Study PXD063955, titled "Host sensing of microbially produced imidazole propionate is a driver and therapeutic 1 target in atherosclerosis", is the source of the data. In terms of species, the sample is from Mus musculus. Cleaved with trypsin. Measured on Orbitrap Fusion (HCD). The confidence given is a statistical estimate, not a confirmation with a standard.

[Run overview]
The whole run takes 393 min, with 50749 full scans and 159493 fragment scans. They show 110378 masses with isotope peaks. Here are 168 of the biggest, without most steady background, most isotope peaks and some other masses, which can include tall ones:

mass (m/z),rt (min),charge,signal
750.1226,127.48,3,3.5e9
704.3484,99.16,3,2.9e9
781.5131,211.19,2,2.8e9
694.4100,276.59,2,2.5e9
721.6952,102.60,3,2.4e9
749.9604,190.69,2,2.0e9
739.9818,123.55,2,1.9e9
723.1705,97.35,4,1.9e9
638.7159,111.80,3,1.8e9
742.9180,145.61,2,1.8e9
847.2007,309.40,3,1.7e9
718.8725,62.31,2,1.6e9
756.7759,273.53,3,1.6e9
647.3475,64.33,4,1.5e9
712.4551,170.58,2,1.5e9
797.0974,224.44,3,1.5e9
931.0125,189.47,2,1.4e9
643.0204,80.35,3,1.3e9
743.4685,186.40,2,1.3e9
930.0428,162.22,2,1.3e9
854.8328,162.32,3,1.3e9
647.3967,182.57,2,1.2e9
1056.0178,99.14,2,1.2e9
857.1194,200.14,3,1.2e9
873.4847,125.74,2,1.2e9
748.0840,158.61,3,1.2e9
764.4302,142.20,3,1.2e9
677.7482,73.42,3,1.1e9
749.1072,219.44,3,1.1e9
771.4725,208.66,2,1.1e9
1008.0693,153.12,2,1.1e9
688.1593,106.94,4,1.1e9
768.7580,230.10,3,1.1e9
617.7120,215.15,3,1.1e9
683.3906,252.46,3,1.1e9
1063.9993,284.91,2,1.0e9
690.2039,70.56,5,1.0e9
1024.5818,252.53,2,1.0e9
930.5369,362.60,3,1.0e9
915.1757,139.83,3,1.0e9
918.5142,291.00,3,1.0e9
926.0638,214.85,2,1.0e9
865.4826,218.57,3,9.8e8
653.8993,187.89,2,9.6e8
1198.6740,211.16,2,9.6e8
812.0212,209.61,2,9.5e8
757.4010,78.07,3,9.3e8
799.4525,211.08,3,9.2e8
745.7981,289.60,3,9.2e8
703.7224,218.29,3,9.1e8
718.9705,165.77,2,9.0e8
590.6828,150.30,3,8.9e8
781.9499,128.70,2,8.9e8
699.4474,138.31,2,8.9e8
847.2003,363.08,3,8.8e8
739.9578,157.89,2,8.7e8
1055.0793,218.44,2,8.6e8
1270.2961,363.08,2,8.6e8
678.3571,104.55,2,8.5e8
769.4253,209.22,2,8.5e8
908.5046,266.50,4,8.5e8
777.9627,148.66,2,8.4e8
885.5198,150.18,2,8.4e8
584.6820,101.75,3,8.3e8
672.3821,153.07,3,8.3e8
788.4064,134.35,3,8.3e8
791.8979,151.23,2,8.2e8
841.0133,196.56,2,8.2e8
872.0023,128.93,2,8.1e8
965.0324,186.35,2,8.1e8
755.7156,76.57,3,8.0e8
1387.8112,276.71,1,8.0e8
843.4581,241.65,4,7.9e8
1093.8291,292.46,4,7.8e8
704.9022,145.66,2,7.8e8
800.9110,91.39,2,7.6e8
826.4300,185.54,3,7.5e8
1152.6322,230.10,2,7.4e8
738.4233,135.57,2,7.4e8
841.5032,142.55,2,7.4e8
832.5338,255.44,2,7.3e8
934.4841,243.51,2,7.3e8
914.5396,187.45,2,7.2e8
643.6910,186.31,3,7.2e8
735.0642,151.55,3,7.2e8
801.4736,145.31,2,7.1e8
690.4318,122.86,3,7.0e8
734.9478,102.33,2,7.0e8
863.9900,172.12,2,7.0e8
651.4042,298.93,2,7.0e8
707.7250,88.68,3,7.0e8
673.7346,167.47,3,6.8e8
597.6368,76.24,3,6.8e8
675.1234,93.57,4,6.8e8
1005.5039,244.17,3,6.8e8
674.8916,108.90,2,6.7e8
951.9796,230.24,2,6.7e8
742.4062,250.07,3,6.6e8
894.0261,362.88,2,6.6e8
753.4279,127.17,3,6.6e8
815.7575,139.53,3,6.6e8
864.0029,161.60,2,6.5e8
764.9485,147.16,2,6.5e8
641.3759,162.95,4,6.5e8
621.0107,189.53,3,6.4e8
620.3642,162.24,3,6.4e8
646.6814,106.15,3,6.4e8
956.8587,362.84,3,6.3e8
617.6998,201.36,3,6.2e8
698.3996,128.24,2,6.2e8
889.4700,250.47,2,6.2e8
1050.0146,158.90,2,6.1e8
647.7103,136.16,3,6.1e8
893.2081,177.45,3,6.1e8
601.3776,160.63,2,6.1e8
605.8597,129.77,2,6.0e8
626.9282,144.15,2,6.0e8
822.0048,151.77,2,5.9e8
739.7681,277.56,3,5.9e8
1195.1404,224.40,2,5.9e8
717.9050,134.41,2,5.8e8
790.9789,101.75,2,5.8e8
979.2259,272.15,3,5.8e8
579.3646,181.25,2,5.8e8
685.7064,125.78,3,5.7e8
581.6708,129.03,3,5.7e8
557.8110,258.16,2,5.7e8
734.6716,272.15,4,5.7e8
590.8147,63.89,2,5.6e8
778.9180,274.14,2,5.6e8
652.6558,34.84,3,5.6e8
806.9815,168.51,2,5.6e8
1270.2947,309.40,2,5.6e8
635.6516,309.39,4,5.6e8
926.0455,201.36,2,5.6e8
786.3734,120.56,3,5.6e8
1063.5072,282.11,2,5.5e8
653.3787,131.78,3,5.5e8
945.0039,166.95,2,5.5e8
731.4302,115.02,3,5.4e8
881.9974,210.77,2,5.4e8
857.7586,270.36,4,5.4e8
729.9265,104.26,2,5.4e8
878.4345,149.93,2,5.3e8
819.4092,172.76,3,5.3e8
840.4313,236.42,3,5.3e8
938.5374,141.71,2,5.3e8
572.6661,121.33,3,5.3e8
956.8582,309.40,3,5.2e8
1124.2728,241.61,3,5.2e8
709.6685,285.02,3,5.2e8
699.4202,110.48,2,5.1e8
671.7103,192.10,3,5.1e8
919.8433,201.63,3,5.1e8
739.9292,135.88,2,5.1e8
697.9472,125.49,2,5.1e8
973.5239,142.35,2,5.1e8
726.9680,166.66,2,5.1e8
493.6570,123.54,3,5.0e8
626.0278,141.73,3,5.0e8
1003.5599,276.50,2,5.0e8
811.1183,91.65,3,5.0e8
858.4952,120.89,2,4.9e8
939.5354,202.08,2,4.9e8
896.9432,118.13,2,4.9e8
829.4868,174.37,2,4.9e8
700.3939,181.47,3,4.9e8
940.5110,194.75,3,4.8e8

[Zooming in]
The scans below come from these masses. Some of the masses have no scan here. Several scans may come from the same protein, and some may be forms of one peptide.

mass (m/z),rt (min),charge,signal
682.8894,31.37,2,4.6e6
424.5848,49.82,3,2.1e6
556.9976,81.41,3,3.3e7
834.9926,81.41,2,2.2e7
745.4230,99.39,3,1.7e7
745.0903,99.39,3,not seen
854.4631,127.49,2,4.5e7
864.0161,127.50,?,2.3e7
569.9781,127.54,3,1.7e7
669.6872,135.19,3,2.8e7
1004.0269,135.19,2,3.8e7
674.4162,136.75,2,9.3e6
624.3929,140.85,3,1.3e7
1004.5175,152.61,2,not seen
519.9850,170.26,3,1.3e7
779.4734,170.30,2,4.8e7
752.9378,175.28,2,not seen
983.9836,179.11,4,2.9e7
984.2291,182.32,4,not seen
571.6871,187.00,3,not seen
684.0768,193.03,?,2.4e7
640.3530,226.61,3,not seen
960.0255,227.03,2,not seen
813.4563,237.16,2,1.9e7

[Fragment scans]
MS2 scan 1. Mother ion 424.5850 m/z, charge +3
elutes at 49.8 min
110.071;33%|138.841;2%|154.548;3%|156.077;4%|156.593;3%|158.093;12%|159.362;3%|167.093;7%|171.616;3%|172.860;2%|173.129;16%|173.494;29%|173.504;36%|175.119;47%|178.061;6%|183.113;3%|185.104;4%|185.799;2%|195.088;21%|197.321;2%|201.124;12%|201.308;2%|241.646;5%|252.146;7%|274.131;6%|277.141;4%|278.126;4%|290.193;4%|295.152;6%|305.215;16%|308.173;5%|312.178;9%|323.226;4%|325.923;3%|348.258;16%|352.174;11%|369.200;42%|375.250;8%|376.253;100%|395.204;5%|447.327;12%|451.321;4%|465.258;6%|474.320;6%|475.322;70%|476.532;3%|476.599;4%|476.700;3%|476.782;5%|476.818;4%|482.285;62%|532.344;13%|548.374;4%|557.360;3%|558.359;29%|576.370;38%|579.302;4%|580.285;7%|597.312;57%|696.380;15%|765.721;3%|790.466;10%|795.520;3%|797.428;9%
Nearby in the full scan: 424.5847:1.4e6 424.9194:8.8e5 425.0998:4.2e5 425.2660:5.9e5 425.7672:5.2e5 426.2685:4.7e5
Annotation:
- y1, 175.119
- y2, 312.178
- y2^2+, 156.593
- y3, 369.200
- y3^2+, 185.104
- y4, 482.285
- y4^2+, 241.646
- y5, 597.312
- y6, 696.380
- y7, 797.428
- b1, 376.253
- b2, 475.322
- b3, 576.370
- b5, 790.466
- y1-NH3, 158.093
- y2-NH3, 295.152
- y3-NH3, 352.174
- y4-NH3, 465.258
- y5-H2O, 579.302
- y5-NH3, 580.285
- b3-H2O, 558.359
- a1, 348.258
- a2, 447.327
- a3, 548.374
- internal GH-CO, 167.093
- internal VT-CO, 173.129
- internal VT-H2O, 183.113
- internal GH, 195.088
- internal VT, 201.124
- internal LGH, 308.173
- imm. H, 110.071
- cleaved tag, 305.215
Candidate: (+304.21)-AVTVDLGHR
Reliability: confident
Alternative assignments: none close
Source protein: Polyribonucleotide nucleotidyltransferase 1, mitochondrial (Pnpt1, Q8K1R3)

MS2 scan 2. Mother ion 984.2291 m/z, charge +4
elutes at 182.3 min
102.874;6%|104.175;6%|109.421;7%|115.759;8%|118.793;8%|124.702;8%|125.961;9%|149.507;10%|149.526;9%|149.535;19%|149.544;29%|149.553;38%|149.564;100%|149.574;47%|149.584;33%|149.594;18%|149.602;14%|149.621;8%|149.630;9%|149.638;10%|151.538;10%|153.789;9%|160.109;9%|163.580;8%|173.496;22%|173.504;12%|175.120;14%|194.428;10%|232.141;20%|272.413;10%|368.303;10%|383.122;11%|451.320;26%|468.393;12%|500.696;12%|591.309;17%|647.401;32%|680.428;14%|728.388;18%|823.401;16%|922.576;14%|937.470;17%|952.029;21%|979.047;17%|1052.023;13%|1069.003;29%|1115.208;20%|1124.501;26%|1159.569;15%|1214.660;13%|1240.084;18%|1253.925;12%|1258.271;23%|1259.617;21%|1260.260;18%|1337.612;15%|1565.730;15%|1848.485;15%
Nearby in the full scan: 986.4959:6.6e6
Annotation:
- y1, 175.120
- y2, 232.141
- y7, 823.401
- y9, 1124.501
- y18^2+, 1069.003
- y21^2+, 1240.084
- y27^2+, 1565.730
- y29^3+, 1115.208
- b3, 591.309
- b11^2+, 728.388
- b17^2+, 1052.023
- b23^3+, 937.470
- b28^3+, 1159.569
- b31^3+, 1253.925
- y23-NH3^2+, 1337.612
Candidate: (+304.21)-GNDGRPTQLPN(+0.98)EVNSAFPLERPDWDYTTPEGR
Reliability: leaning
Alternative assignments: (+304.21)-GNDGRPTQ(+0.98)LPNEVNSAFPLERPDWDYTTPEGR, doubtful; (+304.21)-GNDGRPTQLPNEVN(+0.98)SAFPLERPDWDYTTPEGR, doubtful
Source protein: Gag-Pol polyprotein (Q1KYL9)

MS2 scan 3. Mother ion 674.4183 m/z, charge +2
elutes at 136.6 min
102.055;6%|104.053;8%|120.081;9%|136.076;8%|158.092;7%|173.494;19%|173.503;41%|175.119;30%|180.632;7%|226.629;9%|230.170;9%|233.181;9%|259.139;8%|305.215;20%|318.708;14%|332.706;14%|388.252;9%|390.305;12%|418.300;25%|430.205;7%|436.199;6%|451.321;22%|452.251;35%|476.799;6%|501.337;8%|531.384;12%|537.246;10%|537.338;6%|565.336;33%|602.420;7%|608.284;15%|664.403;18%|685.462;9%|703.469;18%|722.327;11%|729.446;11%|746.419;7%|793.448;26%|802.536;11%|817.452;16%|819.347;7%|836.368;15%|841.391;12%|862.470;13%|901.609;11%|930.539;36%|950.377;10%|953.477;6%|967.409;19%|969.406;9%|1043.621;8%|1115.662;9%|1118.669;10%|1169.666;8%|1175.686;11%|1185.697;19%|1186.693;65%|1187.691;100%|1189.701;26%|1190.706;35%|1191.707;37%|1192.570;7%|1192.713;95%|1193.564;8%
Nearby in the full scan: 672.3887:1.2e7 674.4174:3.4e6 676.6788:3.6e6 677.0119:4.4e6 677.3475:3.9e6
Annotation:
- y1, 175.119
- y7, 746.419
- y8, 817.452
- y9, 930.539
- b1, 418.300
- b2, 531.384
- b3, 602.420
- b4, 703.469
- b5, 802.536
- b6, 901.609
- y1-NH3, 158.092
- y4-NH3, 430.205
- b4-H2O, 685.462
- a1, 390.305
- cleaved tag, 305.215
Candidate: (+304.21)-LLATVVSGQR
Reliability: confident
Alternative assignments: none close
Source protein: Gag-Pol polyprotein (Q1KYL9)
Likely co-fragmented peptide: (+304.21)-M(+15.99)IVEC(+57.02)VMNNATC(+57.02)TR, 3+, precursor 673.65. Ions: y3 436.199, y4 537.246, b2 565.336, y5 608.284, b3 664.403, y6 722.327, b4 793.448, y7 836.368, b5 953.477, y8 967.409

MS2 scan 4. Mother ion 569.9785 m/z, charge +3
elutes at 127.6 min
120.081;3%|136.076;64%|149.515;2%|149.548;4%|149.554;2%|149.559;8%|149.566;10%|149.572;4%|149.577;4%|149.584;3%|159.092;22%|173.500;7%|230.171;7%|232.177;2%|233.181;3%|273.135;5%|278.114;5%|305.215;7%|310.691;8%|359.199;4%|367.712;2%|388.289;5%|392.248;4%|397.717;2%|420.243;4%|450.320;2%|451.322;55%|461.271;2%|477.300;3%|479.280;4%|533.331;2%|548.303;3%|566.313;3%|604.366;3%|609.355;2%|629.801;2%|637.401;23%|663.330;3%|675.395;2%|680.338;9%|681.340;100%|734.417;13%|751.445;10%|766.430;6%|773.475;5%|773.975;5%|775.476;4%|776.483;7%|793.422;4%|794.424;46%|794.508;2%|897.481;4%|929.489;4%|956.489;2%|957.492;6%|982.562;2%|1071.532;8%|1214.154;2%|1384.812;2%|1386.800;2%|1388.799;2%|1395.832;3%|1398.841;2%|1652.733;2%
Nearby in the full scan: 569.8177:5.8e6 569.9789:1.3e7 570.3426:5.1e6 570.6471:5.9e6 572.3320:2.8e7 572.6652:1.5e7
Annotation:
- y1, 451.322
- y2, 637.401
- y3, 751.445
- b1, 392.248
- b2, 479.280
- b3, 566.313
- b4, 681.340
- b5, 794.424
- b6, 957.492
- b7, 1071.532
- y2-NH3^2+, 310.691
- y3-NH3, 734.417
- y3-NH3^2+, 367.712
- y4-NH3, 897.481
- b2-H2O, 461.271
- b3-H2O, 548.303
- b4-H2O, 663.330
- a5, 766.430
- a6, 929.489
- internal YN, 278.114
- imm. Y, 136.076
- imm. W, 159.092
- cleaved tag, 305.215
Candidate: (+304.21)-SSSDLYNWK(+304.21)
Reliability: confident
Alternative assignments: none close
Source protein: Gag-Pol polyprotein (Q1KYL9)

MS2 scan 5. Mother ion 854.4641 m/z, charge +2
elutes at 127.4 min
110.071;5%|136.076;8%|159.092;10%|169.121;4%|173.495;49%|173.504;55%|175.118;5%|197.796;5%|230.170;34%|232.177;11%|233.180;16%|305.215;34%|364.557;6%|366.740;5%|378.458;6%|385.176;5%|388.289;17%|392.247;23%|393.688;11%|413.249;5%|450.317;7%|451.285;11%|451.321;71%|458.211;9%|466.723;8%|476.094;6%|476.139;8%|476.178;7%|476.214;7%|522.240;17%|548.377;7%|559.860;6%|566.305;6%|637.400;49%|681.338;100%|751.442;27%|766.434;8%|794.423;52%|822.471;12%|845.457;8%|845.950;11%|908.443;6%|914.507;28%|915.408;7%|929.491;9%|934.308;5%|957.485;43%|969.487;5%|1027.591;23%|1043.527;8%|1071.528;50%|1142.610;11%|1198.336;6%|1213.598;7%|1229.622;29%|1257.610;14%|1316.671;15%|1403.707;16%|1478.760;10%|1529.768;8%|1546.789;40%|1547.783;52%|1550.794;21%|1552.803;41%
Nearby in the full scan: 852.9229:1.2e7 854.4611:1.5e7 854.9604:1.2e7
The same neutral mass as scan 4, in a different charge state and at about the same time. Recurring here: that scan's b1, b4, b5, b6, b7, y1, y2 and y3.
Annotation:
- y1, 451.321
- y2, 637.400
- y3, 751.442
- y4, 914.507
- y5, 1027.591
- y6, 1142.610
- y8, 1316.671
- b1, 392.247
- b4, 681.338
- b5, 794.423
- b6, 957.485
- b7, 1071.528
- b8, 1257.610
- a2, 451.285
- a6, 929.491
- a7, 1043.527
- a8, 1229.622
- p-H2O^2+, 845.457
- p-NH3^2+, 845.950
- imm. Y, 136.076
- imm. W, 159.092
- cleaved tag, 305.215
Candidate: (+304.21)-SSSDLYNWK(+304.21)
Reliability: confident
Alternative assignments: none close
Source protein: Gag-Pol polyprotein (Q1KYL9)

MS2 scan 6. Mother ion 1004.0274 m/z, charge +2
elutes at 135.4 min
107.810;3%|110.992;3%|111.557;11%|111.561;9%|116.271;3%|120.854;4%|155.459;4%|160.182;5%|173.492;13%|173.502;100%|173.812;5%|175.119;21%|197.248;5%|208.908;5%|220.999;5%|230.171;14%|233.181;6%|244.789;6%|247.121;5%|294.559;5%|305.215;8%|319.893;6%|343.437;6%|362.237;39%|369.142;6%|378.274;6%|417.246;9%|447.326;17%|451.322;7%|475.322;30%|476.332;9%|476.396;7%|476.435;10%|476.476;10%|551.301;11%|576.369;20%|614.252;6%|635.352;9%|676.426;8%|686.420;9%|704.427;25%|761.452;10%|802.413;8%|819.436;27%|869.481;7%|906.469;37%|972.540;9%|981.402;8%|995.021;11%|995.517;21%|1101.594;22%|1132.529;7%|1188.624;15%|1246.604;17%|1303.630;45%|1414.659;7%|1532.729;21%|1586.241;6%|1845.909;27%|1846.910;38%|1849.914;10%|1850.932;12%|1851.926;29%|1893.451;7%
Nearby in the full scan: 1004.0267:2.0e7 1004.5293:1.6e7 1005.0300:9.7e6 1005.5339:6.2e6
Annotation:
- y1, 175.119
- y3, 417.246
- y5, 635.352
- y7, 819.436
- y8, 906.469
- y11, 1246.604
- y12, 1303.630
- y14, 1532.729
- b1, 362.237
- b2, 475.322
- b3, 576.369
- b4, 704.427
- b5, 761.452
- b7, 972.540
- b8, 1101.594
- b9, 1188.624
- y7-NH3, 802.413
- y10-NH3, 1132.529
- y13-NH3, 1414.659
- b4-H2O, 686.420
- a2, 447.326
- p-H2O^2+, 995.021
- p-NH3^2+, 995.517
- cleaved tag, 305.215
Candidate: (+304.21)-GITQGPNESPSAFLER
Reliability: confident
Alternative assignments: none close
Source protein: Gag-Pol polyprotein (Q1KYL9)

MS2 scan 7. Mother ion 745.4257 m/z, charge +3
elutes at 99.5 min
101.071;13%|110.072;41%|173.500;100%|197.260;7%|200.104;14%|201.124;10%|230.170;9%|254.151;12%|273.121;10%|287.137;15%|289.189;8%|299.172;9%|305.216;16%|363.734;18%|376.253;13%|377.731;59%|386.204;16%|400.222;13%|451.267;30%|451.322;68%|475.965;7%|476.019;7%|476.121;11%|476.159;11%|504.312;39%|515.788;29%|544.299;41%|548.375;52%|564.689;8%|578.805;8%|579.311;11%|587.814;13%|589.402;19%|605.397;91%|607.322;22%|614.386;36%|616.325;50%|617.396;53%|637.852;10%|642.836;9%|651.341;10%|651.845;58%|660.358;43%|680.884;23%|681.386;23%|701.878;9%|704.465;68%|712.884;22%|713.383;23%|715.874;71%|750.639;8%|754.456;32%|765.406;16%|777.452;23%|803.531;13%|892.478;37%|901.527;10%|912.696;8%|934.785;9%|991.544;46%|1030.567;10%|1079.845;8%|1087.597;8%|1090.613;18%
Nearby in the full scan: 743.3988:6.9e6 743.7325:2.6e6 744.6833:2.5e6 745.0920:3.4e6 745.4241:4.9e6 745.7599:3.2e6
Annotation:
- y1, 451.322
- y2, 548.375
- y3, 605.397
- y4, 704.465
- y5, 803.531
- b1, 376.253
- b2, 504.312
- b3, 617.396
- b4, 754.456
- b4^2+, 377.731
- b5, 901.527
- b5^2+, 451.267
- b6, 1030.567
- b6^2+, 515.788
- b7, 1087.597
- b7^2+, 544.299
- b8^2+, 587.814
- b9^2+, 616.325
- b10^2+, 651.845
- b11^2+, 715.874
- b12^2+, 765.406
- b8-H2O^2+, 578.805
- b9-H2O^2+, 607.322
- b10-H2O^2+, 642.836
- a3, 589.402
- internal AQ, 200.104
- internal VGP, 254.151
- internal GSGA, 273.121
- internal AQV, 299.172
- imm. Q, 101.071
- imm. H, 110.072
- cleaved tag, 305.216
- b8-H2O^2+ isotope, 579.311
Candidate: (+304.21)-AQIHFEGSGAQVVGPK(+304.21) isolated at M+1
Reliability: confident
Alternative assignments: none close
Source protein: Gag-Pol polyprotein (Q1KYL9)

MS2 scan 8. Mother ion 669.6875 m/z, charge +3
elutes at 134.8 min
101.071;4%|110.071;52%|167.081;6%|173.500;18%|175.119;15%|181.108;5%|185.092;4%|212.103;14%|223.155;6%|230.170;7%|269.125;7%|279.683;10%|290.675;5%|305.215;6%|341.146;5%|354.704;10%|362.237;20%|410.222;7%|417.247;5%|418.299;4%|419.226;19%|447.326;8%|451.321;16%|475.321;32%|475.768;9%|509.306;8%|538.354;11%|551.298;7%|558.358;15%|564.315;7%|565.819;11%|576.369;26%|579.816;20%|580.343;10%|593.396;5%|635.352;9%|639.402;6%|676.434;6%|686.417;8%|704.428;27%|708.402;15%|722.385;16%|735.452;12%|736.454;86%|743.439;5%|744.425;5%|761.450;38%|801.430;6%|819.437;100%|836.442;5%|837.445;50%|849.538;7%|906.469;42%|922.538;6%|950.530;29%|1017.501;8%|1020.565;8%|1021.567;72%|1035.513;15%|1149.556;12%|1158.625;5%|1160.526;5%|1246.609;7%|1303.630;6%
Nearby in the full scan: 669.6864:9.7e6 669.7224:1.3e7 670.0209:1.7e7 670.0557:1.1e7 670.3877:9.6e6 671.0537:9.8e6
Same neutral mass as scan 6, at another charge. The peaks in common include that scan's b5, y1, y3, y5, y7, y8, y11 and y12.
Annotation:
- y1, 175.119
- y3, 417.247
- y4, 564.315
- y5, 635.352
- y6, 722.385
- y7, 819.437
- y7^2+, 410.222
- y8, 906.469
- y9, 1035.513
- y10, 1149.556
- y11, 1246.609
- y12, 1303.630
- b1, 362.237
- b2, 475.321
- b3, 576.369
- b4, 704.428
- b5, 761.450
- y7-H2O, 801.430
- y9-H2O, 1017.501
- b3-H2O, 558.358
- b4-H2O, 686.417
- b5-H2O, 743.439
- b5-NH3, 744.425
- a2, 447.326
- a4, 676.434
- internal SP-H2O, 167.081
- internal SP, 185.092
- internal PN, 212.103
- internal GPN, 269.125
- internal PNE, 341.146
- imm. Q, 101.071
- cleaved tag, 305.215
Candidate: (+304.21)-GITQGPNESPSAFLER
Reliability: confident
Alternative assignments: none close
Source protein: Gag-Pol polyprotein (Q1KYL9)

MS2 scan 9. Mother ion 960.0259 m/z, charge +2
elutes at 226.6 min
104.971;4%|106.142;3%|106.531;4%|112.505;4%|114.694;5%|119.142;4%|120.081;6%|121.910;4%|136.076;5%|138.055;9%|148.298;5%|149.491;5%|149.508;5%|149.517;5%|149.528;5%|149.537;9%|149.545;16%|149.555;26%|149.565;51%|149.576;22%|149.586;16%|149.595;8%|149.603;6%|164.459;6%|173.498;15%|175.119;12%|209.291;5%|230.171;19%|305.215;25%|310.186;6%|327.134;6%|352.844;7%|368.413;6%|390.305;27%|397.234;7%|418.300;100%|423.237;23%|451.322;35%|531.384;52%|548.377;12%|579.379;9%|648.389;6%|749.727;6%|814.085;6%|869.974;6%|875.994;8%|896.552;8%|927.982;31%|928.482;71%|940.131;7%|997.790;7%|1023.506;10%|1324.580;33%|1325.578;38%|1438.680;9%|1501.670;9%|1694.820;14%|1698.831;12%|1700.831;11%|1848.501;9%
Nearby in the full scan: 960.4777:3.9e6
Annotation:
- y1, 451.322
- y2, 579.379
- y5, 896.552
- b1, 418.300
- b3, 648.389
- b6, 1023.506
- a1, 390.305
- imm. F, 120.081
- cleaved tag, 305.215
Candidate: (+304.21)-ITEEMDGFLQK(+304.21)
Reliability: confident
Alternative assignments: none close
Source protein: Phosphomannomutase 2 (Pmm2, Q9Z2M7)

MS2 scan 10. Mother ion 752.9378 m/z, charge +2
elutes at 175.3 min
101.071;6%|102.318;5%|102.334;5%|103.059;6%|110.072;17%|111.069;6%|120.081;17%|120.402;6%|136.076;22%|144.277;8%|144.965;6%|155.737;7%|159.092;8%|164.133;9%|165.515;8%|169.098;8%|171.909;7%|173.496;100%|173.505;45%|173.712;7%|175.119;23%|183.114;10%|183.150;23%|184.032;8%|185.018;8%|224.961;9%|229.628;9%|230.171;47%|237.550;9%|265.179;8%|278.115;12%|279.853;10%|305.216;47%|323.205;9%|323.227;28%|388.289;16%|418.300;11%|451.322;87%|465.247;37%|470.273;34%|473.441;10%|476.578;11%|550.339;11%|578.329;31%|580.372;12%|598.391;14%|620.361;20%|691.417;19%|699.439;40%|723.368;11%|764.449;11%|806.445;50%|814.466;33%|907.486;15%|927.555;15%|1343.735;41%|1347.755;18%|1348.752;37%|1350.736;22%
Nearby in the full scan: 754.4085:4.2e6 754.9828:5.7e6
Annotation:
- y1, 451.322
- y2, 598.391
- y3, 699.439
- y4, 814.466
- y5, 927.555
- b1, 465.247
- b2, 578.329
- b3, 691.417
- b4, 806.445
- b5, 907.486
- a2, 550.339
- imm. F, 120.081
- cleaved tag, 305.216
Candidate: (+304.21)-C(+57.02)LLDTFK(+304.21)
Reliability: confident
Alternative assignments: none close
Source protein: Integrin-linked kinase-associated serine/threonine phosphatase 2C (Ilkap, Q9CS46)

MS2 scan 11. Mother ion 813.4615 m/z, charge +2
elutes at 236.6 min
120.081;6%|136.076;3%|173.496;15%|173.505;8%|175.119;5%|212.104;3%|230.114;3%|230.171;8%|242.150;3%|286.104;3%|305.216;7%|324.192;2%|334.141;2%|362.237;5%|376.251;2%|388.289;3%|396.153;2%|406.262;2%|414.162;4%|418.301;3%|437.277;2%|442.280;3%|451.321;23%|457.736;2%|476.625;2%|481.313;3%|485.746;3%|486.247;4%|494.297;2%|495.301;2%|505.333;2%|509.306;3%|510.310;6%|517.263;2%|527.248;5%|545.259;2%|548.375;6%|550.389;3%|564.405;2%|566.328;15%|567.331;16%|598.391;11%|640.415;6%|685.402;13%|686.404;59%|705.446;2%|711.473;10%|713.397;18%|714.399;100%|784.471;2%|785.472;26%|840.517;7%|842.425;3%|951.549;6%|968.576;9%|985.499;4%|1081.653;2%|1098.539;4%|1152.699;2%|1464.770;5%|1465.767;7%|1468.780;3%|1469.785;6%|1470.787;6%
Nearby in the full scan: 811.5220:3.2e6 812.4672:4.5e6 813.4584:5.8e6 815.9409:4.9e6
Annotation:
- y1, 451.321
- y2, 564.405
- y3, 711.473
- y4, 840.517
- y5, 968.576
- y5-NH3, 951.549
- imm. F, 120.081
- cleaved tag, 305.216
Candidate: (+304.21)-HTDQEFLK(+304.21)
Reliability: fairly confident
Alternative assignments: none close
Source protein: Integrin-linked kinase-associated serine/threonine phosphatase 2C (Ilkap, Q9CS46)

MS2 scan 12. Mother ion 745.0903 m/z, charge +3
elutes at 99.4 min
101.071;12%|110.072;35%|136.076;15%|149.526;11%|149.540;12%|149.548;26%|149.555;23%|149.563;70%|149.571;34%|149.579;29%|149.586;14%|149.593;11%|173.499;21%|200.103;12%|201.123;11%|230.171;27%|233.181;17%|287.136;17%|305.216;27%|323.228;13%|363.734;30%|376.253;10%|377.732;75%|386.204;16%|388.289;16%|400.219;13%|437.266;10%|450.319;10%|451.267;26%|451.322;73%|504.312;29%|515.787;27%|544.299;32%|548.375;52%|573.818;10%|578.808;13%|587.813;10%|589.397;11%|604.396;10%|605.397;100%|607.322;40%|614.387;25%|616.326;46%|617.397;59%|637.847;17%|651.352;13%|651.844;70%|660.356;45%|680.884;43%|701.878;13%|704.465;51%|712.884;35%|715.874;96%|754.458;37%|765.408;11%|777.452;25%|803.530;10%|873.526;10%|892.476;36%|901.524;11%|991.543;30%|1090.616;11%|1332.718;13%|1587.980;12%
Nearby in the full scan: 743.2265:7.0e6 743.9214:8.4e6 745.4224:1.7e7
Annotation:
- y1, 451.322
- y2, 548.375
- y3, 605.397
- y4, 704.465
- y5, 803.530
- b1, 376.253
- b2, 504.312
- b3, 617.397
- b4, 754.458
- b4^2+, 377.732
- b5, 901.524
- b5^2+, 451.267
- b6^2+, 515.787
- b7^2+, 544.299
- b8^2+, 587.813
- b9^2+, 616.326
- b10^2+, 651.844
- b11^2+, 715.874
- b12^2+, 765.408
- b8-H2O^2+, 578.808
- b9-H2O^2+, 607.322
- a3, 589.397
- a5, 873.526
- internal AQ, 200.103
- imm. Q, 101.071
- imm. H, 110.072
- cleaved tag, 305.216
Candidate: (+304.21)-AQIHFEGSGAQVVGPK(+304.21)
Reliability: confident
Alternative assignments: none close
Source protein: Gag-Pol polyprotein (Q1KYL9)

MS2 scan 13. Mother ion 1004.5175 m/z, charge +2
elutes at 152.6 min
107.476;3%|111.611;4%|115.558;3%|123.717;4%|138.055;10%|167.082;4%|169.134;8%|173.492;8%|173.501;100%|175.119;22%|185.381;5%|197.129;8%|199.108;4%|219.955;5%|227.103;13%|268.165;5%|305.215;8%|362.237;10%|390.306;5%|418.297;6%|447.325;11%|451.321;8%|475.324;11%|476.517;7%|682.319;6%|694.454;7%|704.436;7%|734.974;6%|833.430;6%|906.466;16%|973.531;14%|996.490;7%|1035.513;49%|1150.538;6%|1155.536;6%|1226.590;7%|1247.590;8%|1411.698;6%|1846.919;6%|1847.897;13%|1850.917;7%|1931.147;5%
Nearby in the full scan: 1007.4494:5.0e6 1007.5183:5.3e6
Annotation:
- y1, 175.119
- y8, 906.466
- y9, 1035.513
- y10, 1150.538
- y11, 1247.590
- b1, 362.237
- b2, 475.324
- b4, 704.436
- b7, 973.531
- a2, 447.325
- cleaved tag, 305.215
Candidate: (+304.21)-GITQGPDESPSAFLER
Reliability: confident
Alternative assignments: none close
Source protein: Gag-Pol polyprotein (Q1KYL9) (or a close relative)

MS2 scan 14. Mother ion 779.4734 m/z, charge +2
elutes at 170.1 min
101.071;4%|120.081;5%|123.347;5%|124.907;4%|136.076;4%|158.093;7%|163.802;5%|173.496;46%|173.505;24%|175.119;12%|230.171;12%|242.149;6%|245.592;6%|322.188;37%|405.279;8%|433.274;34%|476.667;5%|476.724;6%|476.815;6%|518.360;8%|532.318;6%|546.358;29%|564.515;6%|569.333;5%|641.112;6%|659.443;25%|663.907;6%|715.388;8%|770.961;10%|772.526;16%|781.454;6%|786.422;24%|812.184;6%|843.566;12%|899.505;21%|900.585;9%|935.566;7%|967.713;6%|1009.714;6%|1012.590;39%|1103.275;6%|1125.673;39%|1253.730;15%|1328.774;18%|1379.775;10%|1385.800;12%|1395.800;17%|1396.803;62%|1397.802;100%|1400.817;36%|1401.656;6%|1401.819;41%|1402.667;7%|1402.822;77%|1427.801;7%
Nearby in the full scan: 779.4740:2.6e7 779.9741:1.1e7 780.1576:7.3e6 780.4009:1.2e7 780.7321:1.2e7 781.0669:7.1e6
Annotation:
- y1, 175.119
- y7, 715.388
- y8, 786.422
- y9, 899.505
- y10, 1012.590
- y11, 1125.673
- b1, 433.274
- b2, 546.358
- b3, 659.443
- b4, 772.526
- b5, 843.566
- b6, 900.585
- y1-NH3, 158.093
- a1, 405.279
- a2, 518.360
- p-NH3^2+, 770.961
- internal LAG, 242.149
- imm. Q, 101.071
Candidate: (+304.21)-QLLLAGLQNAGR
Reliability: confident
Alternative assignments: none close
Source protein: Gag-Pol polyprotein (Q1KYL9)

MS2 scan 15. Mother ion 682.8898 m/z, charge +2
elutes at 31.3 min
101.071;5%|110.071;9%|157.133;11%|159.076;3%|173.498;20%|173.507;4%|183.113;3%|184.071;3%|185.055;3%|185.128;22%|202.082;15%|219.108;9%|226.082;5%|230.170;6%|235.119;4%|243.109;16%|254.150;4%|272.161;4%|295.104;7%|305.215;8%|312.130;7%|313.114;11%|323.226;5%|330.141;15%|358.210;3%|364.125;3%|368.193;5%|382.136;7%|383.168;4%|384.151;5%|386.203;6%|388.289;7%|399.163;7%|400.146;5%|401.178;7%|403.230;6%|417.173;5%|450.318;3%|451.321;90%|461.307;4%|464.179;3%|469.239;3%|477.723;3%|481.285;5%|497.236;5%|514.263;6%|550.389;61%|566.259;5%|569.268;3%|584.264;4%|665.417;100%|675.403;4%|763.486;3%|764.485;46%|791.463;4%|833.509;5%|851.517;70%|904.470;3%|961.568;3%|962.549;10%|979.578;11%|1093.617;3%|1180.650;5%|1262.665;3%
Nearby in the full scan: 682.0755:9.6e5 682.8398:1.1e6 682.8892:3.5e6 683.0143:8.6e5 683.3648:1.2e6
Annotation:
- y1, 451.321
- y2, 550.389
- y3, 665.417
- y4, 764.485
- y5, 851.517
- y6, 979.578
- y7, 1093.617
- y8, 1180.650
- b2, 185.128
- b3, 272.161
- b4, 386.203
- b5, 514.263
- y5-H2O, 833.509
- y6-H2O, 961.568
- y6-NH3, 962.549
- y6-H2O^2+, 481.285
- b3-H2O, 254.150
- b4-H2O, 368.193
- b5-NH3, 497.236
- b6-NH3, 584.264
- a2, 157.133
- a4, 358.210
- internal AS, 159.076
- internal SN-H2O, 184.071
- internal SN, 202.082
- internal NQ, 243.109
- internal SNQ-H2O, 312.130
- internal SNQ, 330.141
- internal ASNQ, 401.178
- internal SNQS, 417.173
- imm. Q, 101.071
- cleaved tag, 305.215
Candidate: IASNQSVDVK(+304.21)
Reliability: confident
Alternative assignments: none close
Source protein: Gag-Pol polyprotein (Q1KYL9)

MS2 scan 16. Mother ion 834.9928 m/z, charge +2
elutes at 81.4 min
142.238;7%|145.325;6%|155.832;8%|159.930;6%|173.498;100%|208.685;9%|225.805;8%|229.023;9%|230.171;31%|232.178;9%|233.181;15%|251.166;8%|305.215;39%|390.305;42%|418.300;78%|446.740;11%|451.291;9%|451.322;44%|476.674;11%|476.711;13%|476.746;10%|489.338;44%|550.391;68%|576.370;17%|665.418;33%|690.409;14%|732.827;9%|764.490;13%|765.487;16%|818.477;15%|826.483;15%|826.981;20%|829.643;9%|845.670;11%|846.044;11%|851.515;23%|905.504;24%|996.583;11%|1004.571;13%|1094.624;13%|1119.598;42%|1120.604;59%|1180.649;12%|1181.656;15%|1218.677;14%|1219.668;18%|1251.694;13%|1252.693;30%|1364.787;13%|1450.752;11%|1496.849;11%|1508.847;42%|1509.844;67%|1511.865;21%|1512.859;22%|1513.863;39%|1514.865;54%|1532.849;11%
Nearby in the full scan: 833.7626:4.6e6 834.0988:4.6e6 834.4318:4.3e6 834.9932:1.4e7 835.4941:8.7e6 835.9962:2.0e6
Compared with scan 15, the neutral mass is about 304.21 Da heavier. Shared peaks include that scan's y1, y2, y3, y4, y5 and y8. Moved by the same mass: that scan's b2 to 489.338, b3 to 576.370, b4 to 690.409, b5 to 818.477.
Annotation:
- y1, 451.322
- y2, 550.391
- y3, 665.418
- y4, 764.490
- y5, 851.515
- y8, 1180.649
- y9, 1251.694
- b1, 418.300
- b2, 489.338
- b3, 576.370
- b4, 690.409
- b5, 818.477
- b6, 905.504
- b7, 1004.571
- b8, 1119.598
- b9, 1218.677
- a1, 390.305
- p-NH3^2+, 826.483
- cleaved tag, 305.215
- p-NH3^2+ isotope, 826.981
- y8 isotope, 1181.656
Candidate: (+304.21)-IASNQSVDVK(+304.21)
Reliability: confident
Alternative assignments: none close
Source protein: Gag-Pol polyprotein (Q1KYL9)

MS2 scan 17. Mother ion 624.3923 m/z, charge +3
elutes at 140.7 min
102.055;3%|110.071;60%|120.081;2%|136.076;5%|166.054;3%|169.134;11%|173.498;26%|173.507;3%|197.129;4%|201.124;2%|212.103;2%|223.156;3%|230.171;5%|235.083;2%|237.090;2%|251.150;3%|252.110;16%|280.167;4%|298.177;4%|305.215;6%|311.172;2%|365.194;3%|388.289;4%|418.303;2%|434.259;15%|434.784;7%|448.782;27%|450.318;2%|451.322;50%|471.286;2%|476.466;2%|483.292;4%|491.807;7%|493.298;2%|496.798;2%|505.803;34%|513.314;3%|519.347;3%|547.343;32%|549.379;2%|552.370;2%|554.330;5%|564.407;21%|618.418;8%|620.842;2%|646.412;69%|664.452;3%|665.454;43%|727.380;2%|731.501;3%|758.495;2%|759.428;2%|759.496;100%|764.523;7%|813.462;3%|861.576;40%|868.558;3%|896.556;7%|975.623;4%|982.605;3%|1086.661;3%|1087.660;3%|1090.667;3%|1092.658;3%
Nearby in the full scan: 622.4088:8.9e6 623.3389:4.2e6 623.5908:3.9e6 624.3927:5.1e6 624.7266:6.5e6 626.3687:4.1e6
Annotation:
- y1, 451.322
- y2, 564.407
- y3, 665.454
- y4, 764.523
- y5, 861.576
- y6, 975.623
- b1, 434.259
- b2, 547.343
- b3, 646.412
- b4, 759.496
- b5, 896.556
- b5^2+, 448.782
- b6^2+, 505.803
- b7^2+, 554.330
- b6-H2O^2+, 496.798
- a2, 519.347
- a3, 618.418
- a4, 731.501
- a5, 868.558
- internal PV-CO, 169.134
- internal PV, 197.129
- internal VT, 201.124
- internal NP, 212.103
- internal LH-CO, 223.156
- internal LH, 251.150
- internal HN, 252.110
- internal PVT-H2O, 280.167
- internal PVT, 298.177
- internal NPV, 311.172
- internal LHN, 365.194
- imm. E, 102.055
- imm. H, 110.071
- cleaved tag, 305.215
Candidate: (+304.21)-ELVLHNPVTLK(+304.21)
Reliability: confident
Alternative assignments: none close
Source protein: Probable ATP-dependent RNA helicase DDX56 (Ddx56, Q9D0R4)

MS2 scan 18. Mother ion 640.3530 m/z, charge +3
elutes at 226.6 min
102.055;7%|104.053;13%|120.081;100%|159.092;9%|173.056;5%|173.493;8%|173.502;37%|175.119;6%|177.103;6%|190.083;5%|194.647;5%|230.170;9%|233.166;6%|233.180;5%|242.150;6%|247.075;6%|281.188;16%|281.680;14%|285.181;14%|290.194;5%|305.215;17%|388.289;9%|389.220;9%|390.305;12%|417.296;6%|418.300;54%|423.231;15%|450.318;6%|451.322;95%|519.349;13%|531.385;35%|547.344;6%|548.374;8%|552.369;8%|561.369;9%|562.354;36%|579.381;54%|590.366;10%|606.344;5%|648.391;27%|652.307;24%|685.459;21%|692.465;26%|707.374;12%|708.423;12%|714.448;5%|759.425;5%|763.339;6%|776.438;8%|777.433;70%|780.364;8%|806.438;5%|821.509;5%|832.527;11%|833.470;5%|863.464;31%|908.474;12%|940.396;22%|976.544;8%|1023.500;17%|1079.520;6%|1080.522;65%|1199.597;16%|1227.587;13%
Same neutral mass as scan 9, in a different charge state and at about the same time. Shared peaks include that scan's b1, b3, b6, y1 and y2.
Annotation:
- y1, 451.322
- y2, 579.381
- y2^2+, 290.194
- y3, 692.465
- b1, 418.300
- b2, 519.349
- b3, 648.391
- b4, 777.433
- b5, 908.474
- b6, 1023.500
- b7, 1080.522
- b8, 1227.587
- y2-H2O, 561.369
- y2-NH3, 562.354
- y2-NH3^2+, 281.680
- b4-H2O, 759.425
- a1, 390.305
- a8, 1199.597
- internal DG, 173.056
- internal LQ, 242.150
- internal MD, 247.075
- internal FLQ, 389.220
- imm. E, 102.055
- imm. M, 104.053
- imm. F, 120.081
- cleaved tag, 305.215
Candidate: (+304.21)-ITEEMDGFLQK(+304.21)
Reliability: confident
Alternative assignments: none close
Source protein: Phosphomannomutase 2 (Pmm2, Q9Z2M7)

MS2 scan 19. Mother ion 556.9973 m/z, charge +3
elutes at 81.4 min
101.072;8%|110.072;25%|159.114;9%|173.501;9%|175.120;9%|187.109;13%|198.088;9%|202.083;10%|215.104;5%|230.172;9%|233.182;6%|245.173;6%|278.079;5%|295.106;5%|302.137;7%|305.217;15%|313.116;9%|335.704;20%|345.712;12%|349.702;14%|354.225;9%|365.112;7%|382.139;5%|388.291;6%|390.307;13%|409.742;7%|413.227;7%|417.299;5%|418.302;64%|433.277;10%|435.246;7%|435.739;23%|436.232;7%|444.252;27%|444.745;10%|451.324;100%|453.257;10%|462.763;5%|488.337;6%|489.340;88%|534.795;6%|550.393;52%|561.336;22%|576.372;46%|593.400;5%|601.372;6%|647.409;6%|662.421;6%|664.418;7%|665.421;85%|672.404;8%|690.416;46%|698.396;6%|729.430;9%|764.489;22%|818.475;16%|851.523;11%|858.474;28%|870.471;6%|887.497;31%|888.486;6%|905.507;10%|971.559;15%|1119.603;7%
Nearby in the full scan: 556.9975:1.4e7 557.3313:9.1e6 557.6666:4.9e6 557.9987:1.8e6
The same neutral mass as scan 16, in a different charge state and at about the same time. Shared peaks include that scan's b5, b6, b8, y1, y2, y3, y4 and y5.
Annotation:
- y1, 451.324
- y2, 550.393
- y3, 665.421
- y4, 764.489
- y5, 851.523
- b1, 418.302
- b2, 489.340
- b3, 576.372
- b4, 690.416
- b5, 818.475
- b6, 905.507
- b8, 1119.603
- y3-H2O, 647.409
- b4-H2O, 672.404
- b6-H2O, 887.497
- b6-NH3, 888.486
- a1, 390.307
- a4, 662.421
- internal SV-CO, 159.114
- internal SV, 187.109
- internal SN, 202.083
- internal VD, 215.104
- internal SVD, 302.137
- imm. Q, 101.072
- cleaved tag, 305.217
Candidate: (+304.21)-IASNQSVDVK(+304.21)
Reliability: confident
Alternative assignments: none close
Source protein: Gag-Pol polyprotein (Q1KYL9)

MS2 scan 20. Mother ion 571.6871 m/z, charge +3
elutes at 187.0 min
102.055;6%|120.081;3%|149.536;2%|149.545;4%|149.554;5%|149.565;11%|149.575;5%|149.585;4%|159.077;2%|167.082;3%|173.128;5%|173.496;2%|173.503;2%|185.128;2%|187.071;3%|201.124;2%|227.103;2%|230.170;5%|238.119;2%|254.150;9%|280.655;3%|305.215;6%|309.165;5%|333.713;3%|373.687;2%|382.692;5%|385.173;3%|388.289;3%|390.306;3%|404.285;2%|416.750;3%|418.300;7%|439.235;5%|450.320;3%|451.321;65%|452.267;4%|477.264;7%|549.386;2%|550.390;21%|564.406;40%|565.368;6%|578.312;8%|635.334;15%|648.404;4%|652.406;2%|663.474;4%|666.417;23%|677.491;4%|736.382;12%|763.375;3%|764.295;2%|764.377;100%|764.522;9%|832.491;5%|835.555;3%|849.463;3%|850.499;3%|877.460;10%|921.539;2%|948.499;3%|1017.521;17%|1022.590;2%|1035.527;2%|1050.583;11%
Annotation:
- y1, 451.321
- y2, 550.390
- y3, 663.474
- b1, 418.300
- b2, 565.368
- b3, 666.417
- b5, 850.499
- b6, 921.539
- b7, 1050.583
- b3-H2O, 648.404
- b5-H2O, 832.491
- a1, 390.306
- a7, 1022.590
- internal PSAE, 385.173
- imm. E, 102.055
- imm. F, 120.081
- cleaved tag, 305.215
Candidate: (+304.21)-IFTPSAEIVK(+304.21)
Reliability: confident
Alternative assignments: none close
Source protein: Polyribonucleotide nucleotidyltransferase 1, mitochondrial (Pnpt1, Q8K1R3)
Likely co-fragmented peptide: (+304.21)-GDTGEIASLLK(+304.21), 3+, precursor 571.34. Ions: b2 477.264, y2 564.406, b3 578.312, b4 635.334, y3 677.491, b5 764.377, y4 764.522, y5 835.555, b6 877.460, b7 948.499, b8 1035.527

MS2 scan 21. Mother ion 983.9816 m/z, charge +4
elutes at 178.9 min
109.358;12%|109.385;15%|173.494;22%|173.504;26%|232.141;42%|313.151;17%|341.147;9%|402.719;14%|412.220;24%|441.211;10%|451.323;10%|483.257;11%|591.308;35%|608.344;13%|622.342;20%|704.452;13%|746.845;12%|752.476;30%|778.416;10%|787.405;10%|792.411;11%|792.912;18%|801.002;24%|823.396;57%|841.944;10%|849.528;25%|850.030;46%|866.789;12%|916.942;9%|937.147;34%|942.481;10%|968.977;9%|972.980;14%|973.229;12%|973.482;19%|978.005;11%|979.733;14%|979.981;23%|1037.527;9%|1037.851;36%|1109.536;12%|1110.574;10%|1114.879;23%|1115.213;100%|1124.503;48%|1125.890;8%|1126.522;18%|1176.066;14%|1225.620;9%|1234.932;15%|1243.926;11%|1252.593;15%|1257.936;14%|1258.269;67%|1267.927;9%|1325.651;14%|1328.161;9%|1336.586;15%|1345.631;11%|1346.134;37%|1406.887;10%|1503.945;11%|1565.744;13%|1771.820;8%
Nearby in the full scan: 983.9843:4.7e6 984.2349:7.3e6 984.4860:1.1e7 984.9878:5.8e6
Annotation:
- y2, 232.141
- y7, 823.396
- y9, 1124.503
- y11, 1336.586
- y12^2+, 746.845
- y23^2+, 1345.631
- y29^3+, 1114.879
- b3, 591.308
- b5^2+, 402.719
- b9^2+, 622.342
- b12^2+, 792.411
- b13^2+, 841.944
- b15^2+, 942.481
- b16^2+, 978.005
- b23^3+, 937.147
- y4-NH3, 441.211
- b5-NH3, 787.405
- p-NH3^4+, 979.733
- internal PNE, 341.147
- b12^2+ isotope, 792.912
- p-NH3^4+ isotope, 979.981
Candidate: (+304.21)-GNDGRPTQLPNEVNSAFPLERPDWDYTTPEGR
Reliability: fairly confident
Alternative assignments: none close
Source protein: Gag-Pol polyprotein (Q1KYL9)

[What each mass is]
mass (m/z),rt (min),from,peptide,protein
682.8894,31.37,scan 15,IASNQSVDVK(+304.21),Gag-Pol polyprotein (Q1KYL9)
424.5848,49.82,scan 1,(+304.21)-AVTVDLGHR,Pnpt1
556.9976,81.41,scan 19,(+304.21)-IASNQSVDVK(+304.21),Gag-Pol polyprotein (Q1KYL9)
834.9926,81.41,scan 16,(+304.21)-IASNQSVDVK(+304.21),Gag-Pol polyprotein (Q1KYL9)
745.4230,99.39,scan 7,(+304.21)-AQIHFEGSGAQVVGPK(+304.21) isolated at M+1,Gag-Pol polyprotein (Q1KYL9)
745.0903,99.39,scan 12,(+304.21)-AQIHFEGSGAQVVGPK(+304.21),Gag-Pol polyprotein (Q1KYL9)
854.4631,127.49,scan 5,(+304.21)-SSSDLYNWK(+304.21),Gag-Pol polyprotein (Q1KYL9)
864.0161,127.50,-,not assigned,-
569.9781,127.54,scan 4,(+304.21)-SSSDLYNWK(+304.21),Gag-Pol polyprotein (Q1KYL9)
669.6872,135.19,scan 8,(+304.21)-GITQGPNESPSAFLER,Gag-Pol polyprotein (Q1KYL9)
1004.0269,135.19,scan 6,(+304.21)-GITQGPNESPSAFLER,Gag-Pol polyprotein (Q1KYL9)
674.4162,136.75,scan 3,(+304.21)-LLATVVSGQR,Gag-Pol polyprotein (Q1KYL9)
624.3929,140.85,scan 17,(+304.21)-ELVLHNPVTLK(+304.21),Ddx56
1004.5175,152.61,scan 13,(+304.21)-GITQGPDESPSAFLER,Gag-Pol polyprotein (Q1KYL9) (or a close relative)
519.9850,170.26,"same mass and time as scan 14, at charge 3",(+304.21)-QLLLAGLQNAGR,Gag-Pol polyprotein (Q1KYL9)
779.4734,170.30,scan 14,(+304.21)-QLLLAGLQNAGR,Gag-Pol polyprotein (Q1KYL9)
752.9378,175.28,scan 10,(+304.21)-C(+57.02)LLDTFK(+304.21),Ilkap
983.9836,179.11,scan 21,(+304.21)-GNDGRPTQLPNEVNSAFPLERPDWDYTTPEGR,Gag-Pol polyprotein (Q1KYL9)
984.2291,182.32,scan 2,(+304.21)-GNDGRPTQLPN(+0.98)EVNSAFPLERPDWDYTTPEGR (site uncertain),Gag-Pol polyprotein (Q1KYL9)
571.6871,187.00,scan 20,(+304.21)-IFTPSAEIVK(+304.21),Pnpt1
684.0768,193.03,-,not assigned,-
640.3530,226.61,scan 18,(+304.21)-ITEEMDGFLQK(+304.21),Pmm2
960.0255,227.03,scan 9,(+304.21)-ITEEMDGFLQK(+304.21),Pmm2
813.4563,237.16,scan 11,(+304.21)-HTDQEFLK(+304.21),Ilkap

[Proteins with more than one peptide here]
- Scans 1 and 20: 2 peptides of Polyribonucleotide nucleotidyltransferase 1, mitochondrial (Pnpt1, Q8K1R3). These scans cover residues 46-54 and 276-285 of its 783 residues.
- Scans 2, 3, 4, 5, 6, 7, 8, 12, 13, 14, 15, 16, 19 and 21: 8 peptides of Gag-Pol polyprotein (Q1KYL9). These scans cover residues 22-31, 230-238, 295-326, 334-345, 355-370, 476-485 and 636-651 of its 1734 residues. 1 of the peptides could also come from a close relative.
- Scans 10 and 11: 2 peptides of Integrin-linked kinase-associated serine/threonine phosphatase 2C (Ilkap, Q9CS46). These scans cover residues 10-24 of its 212 residues.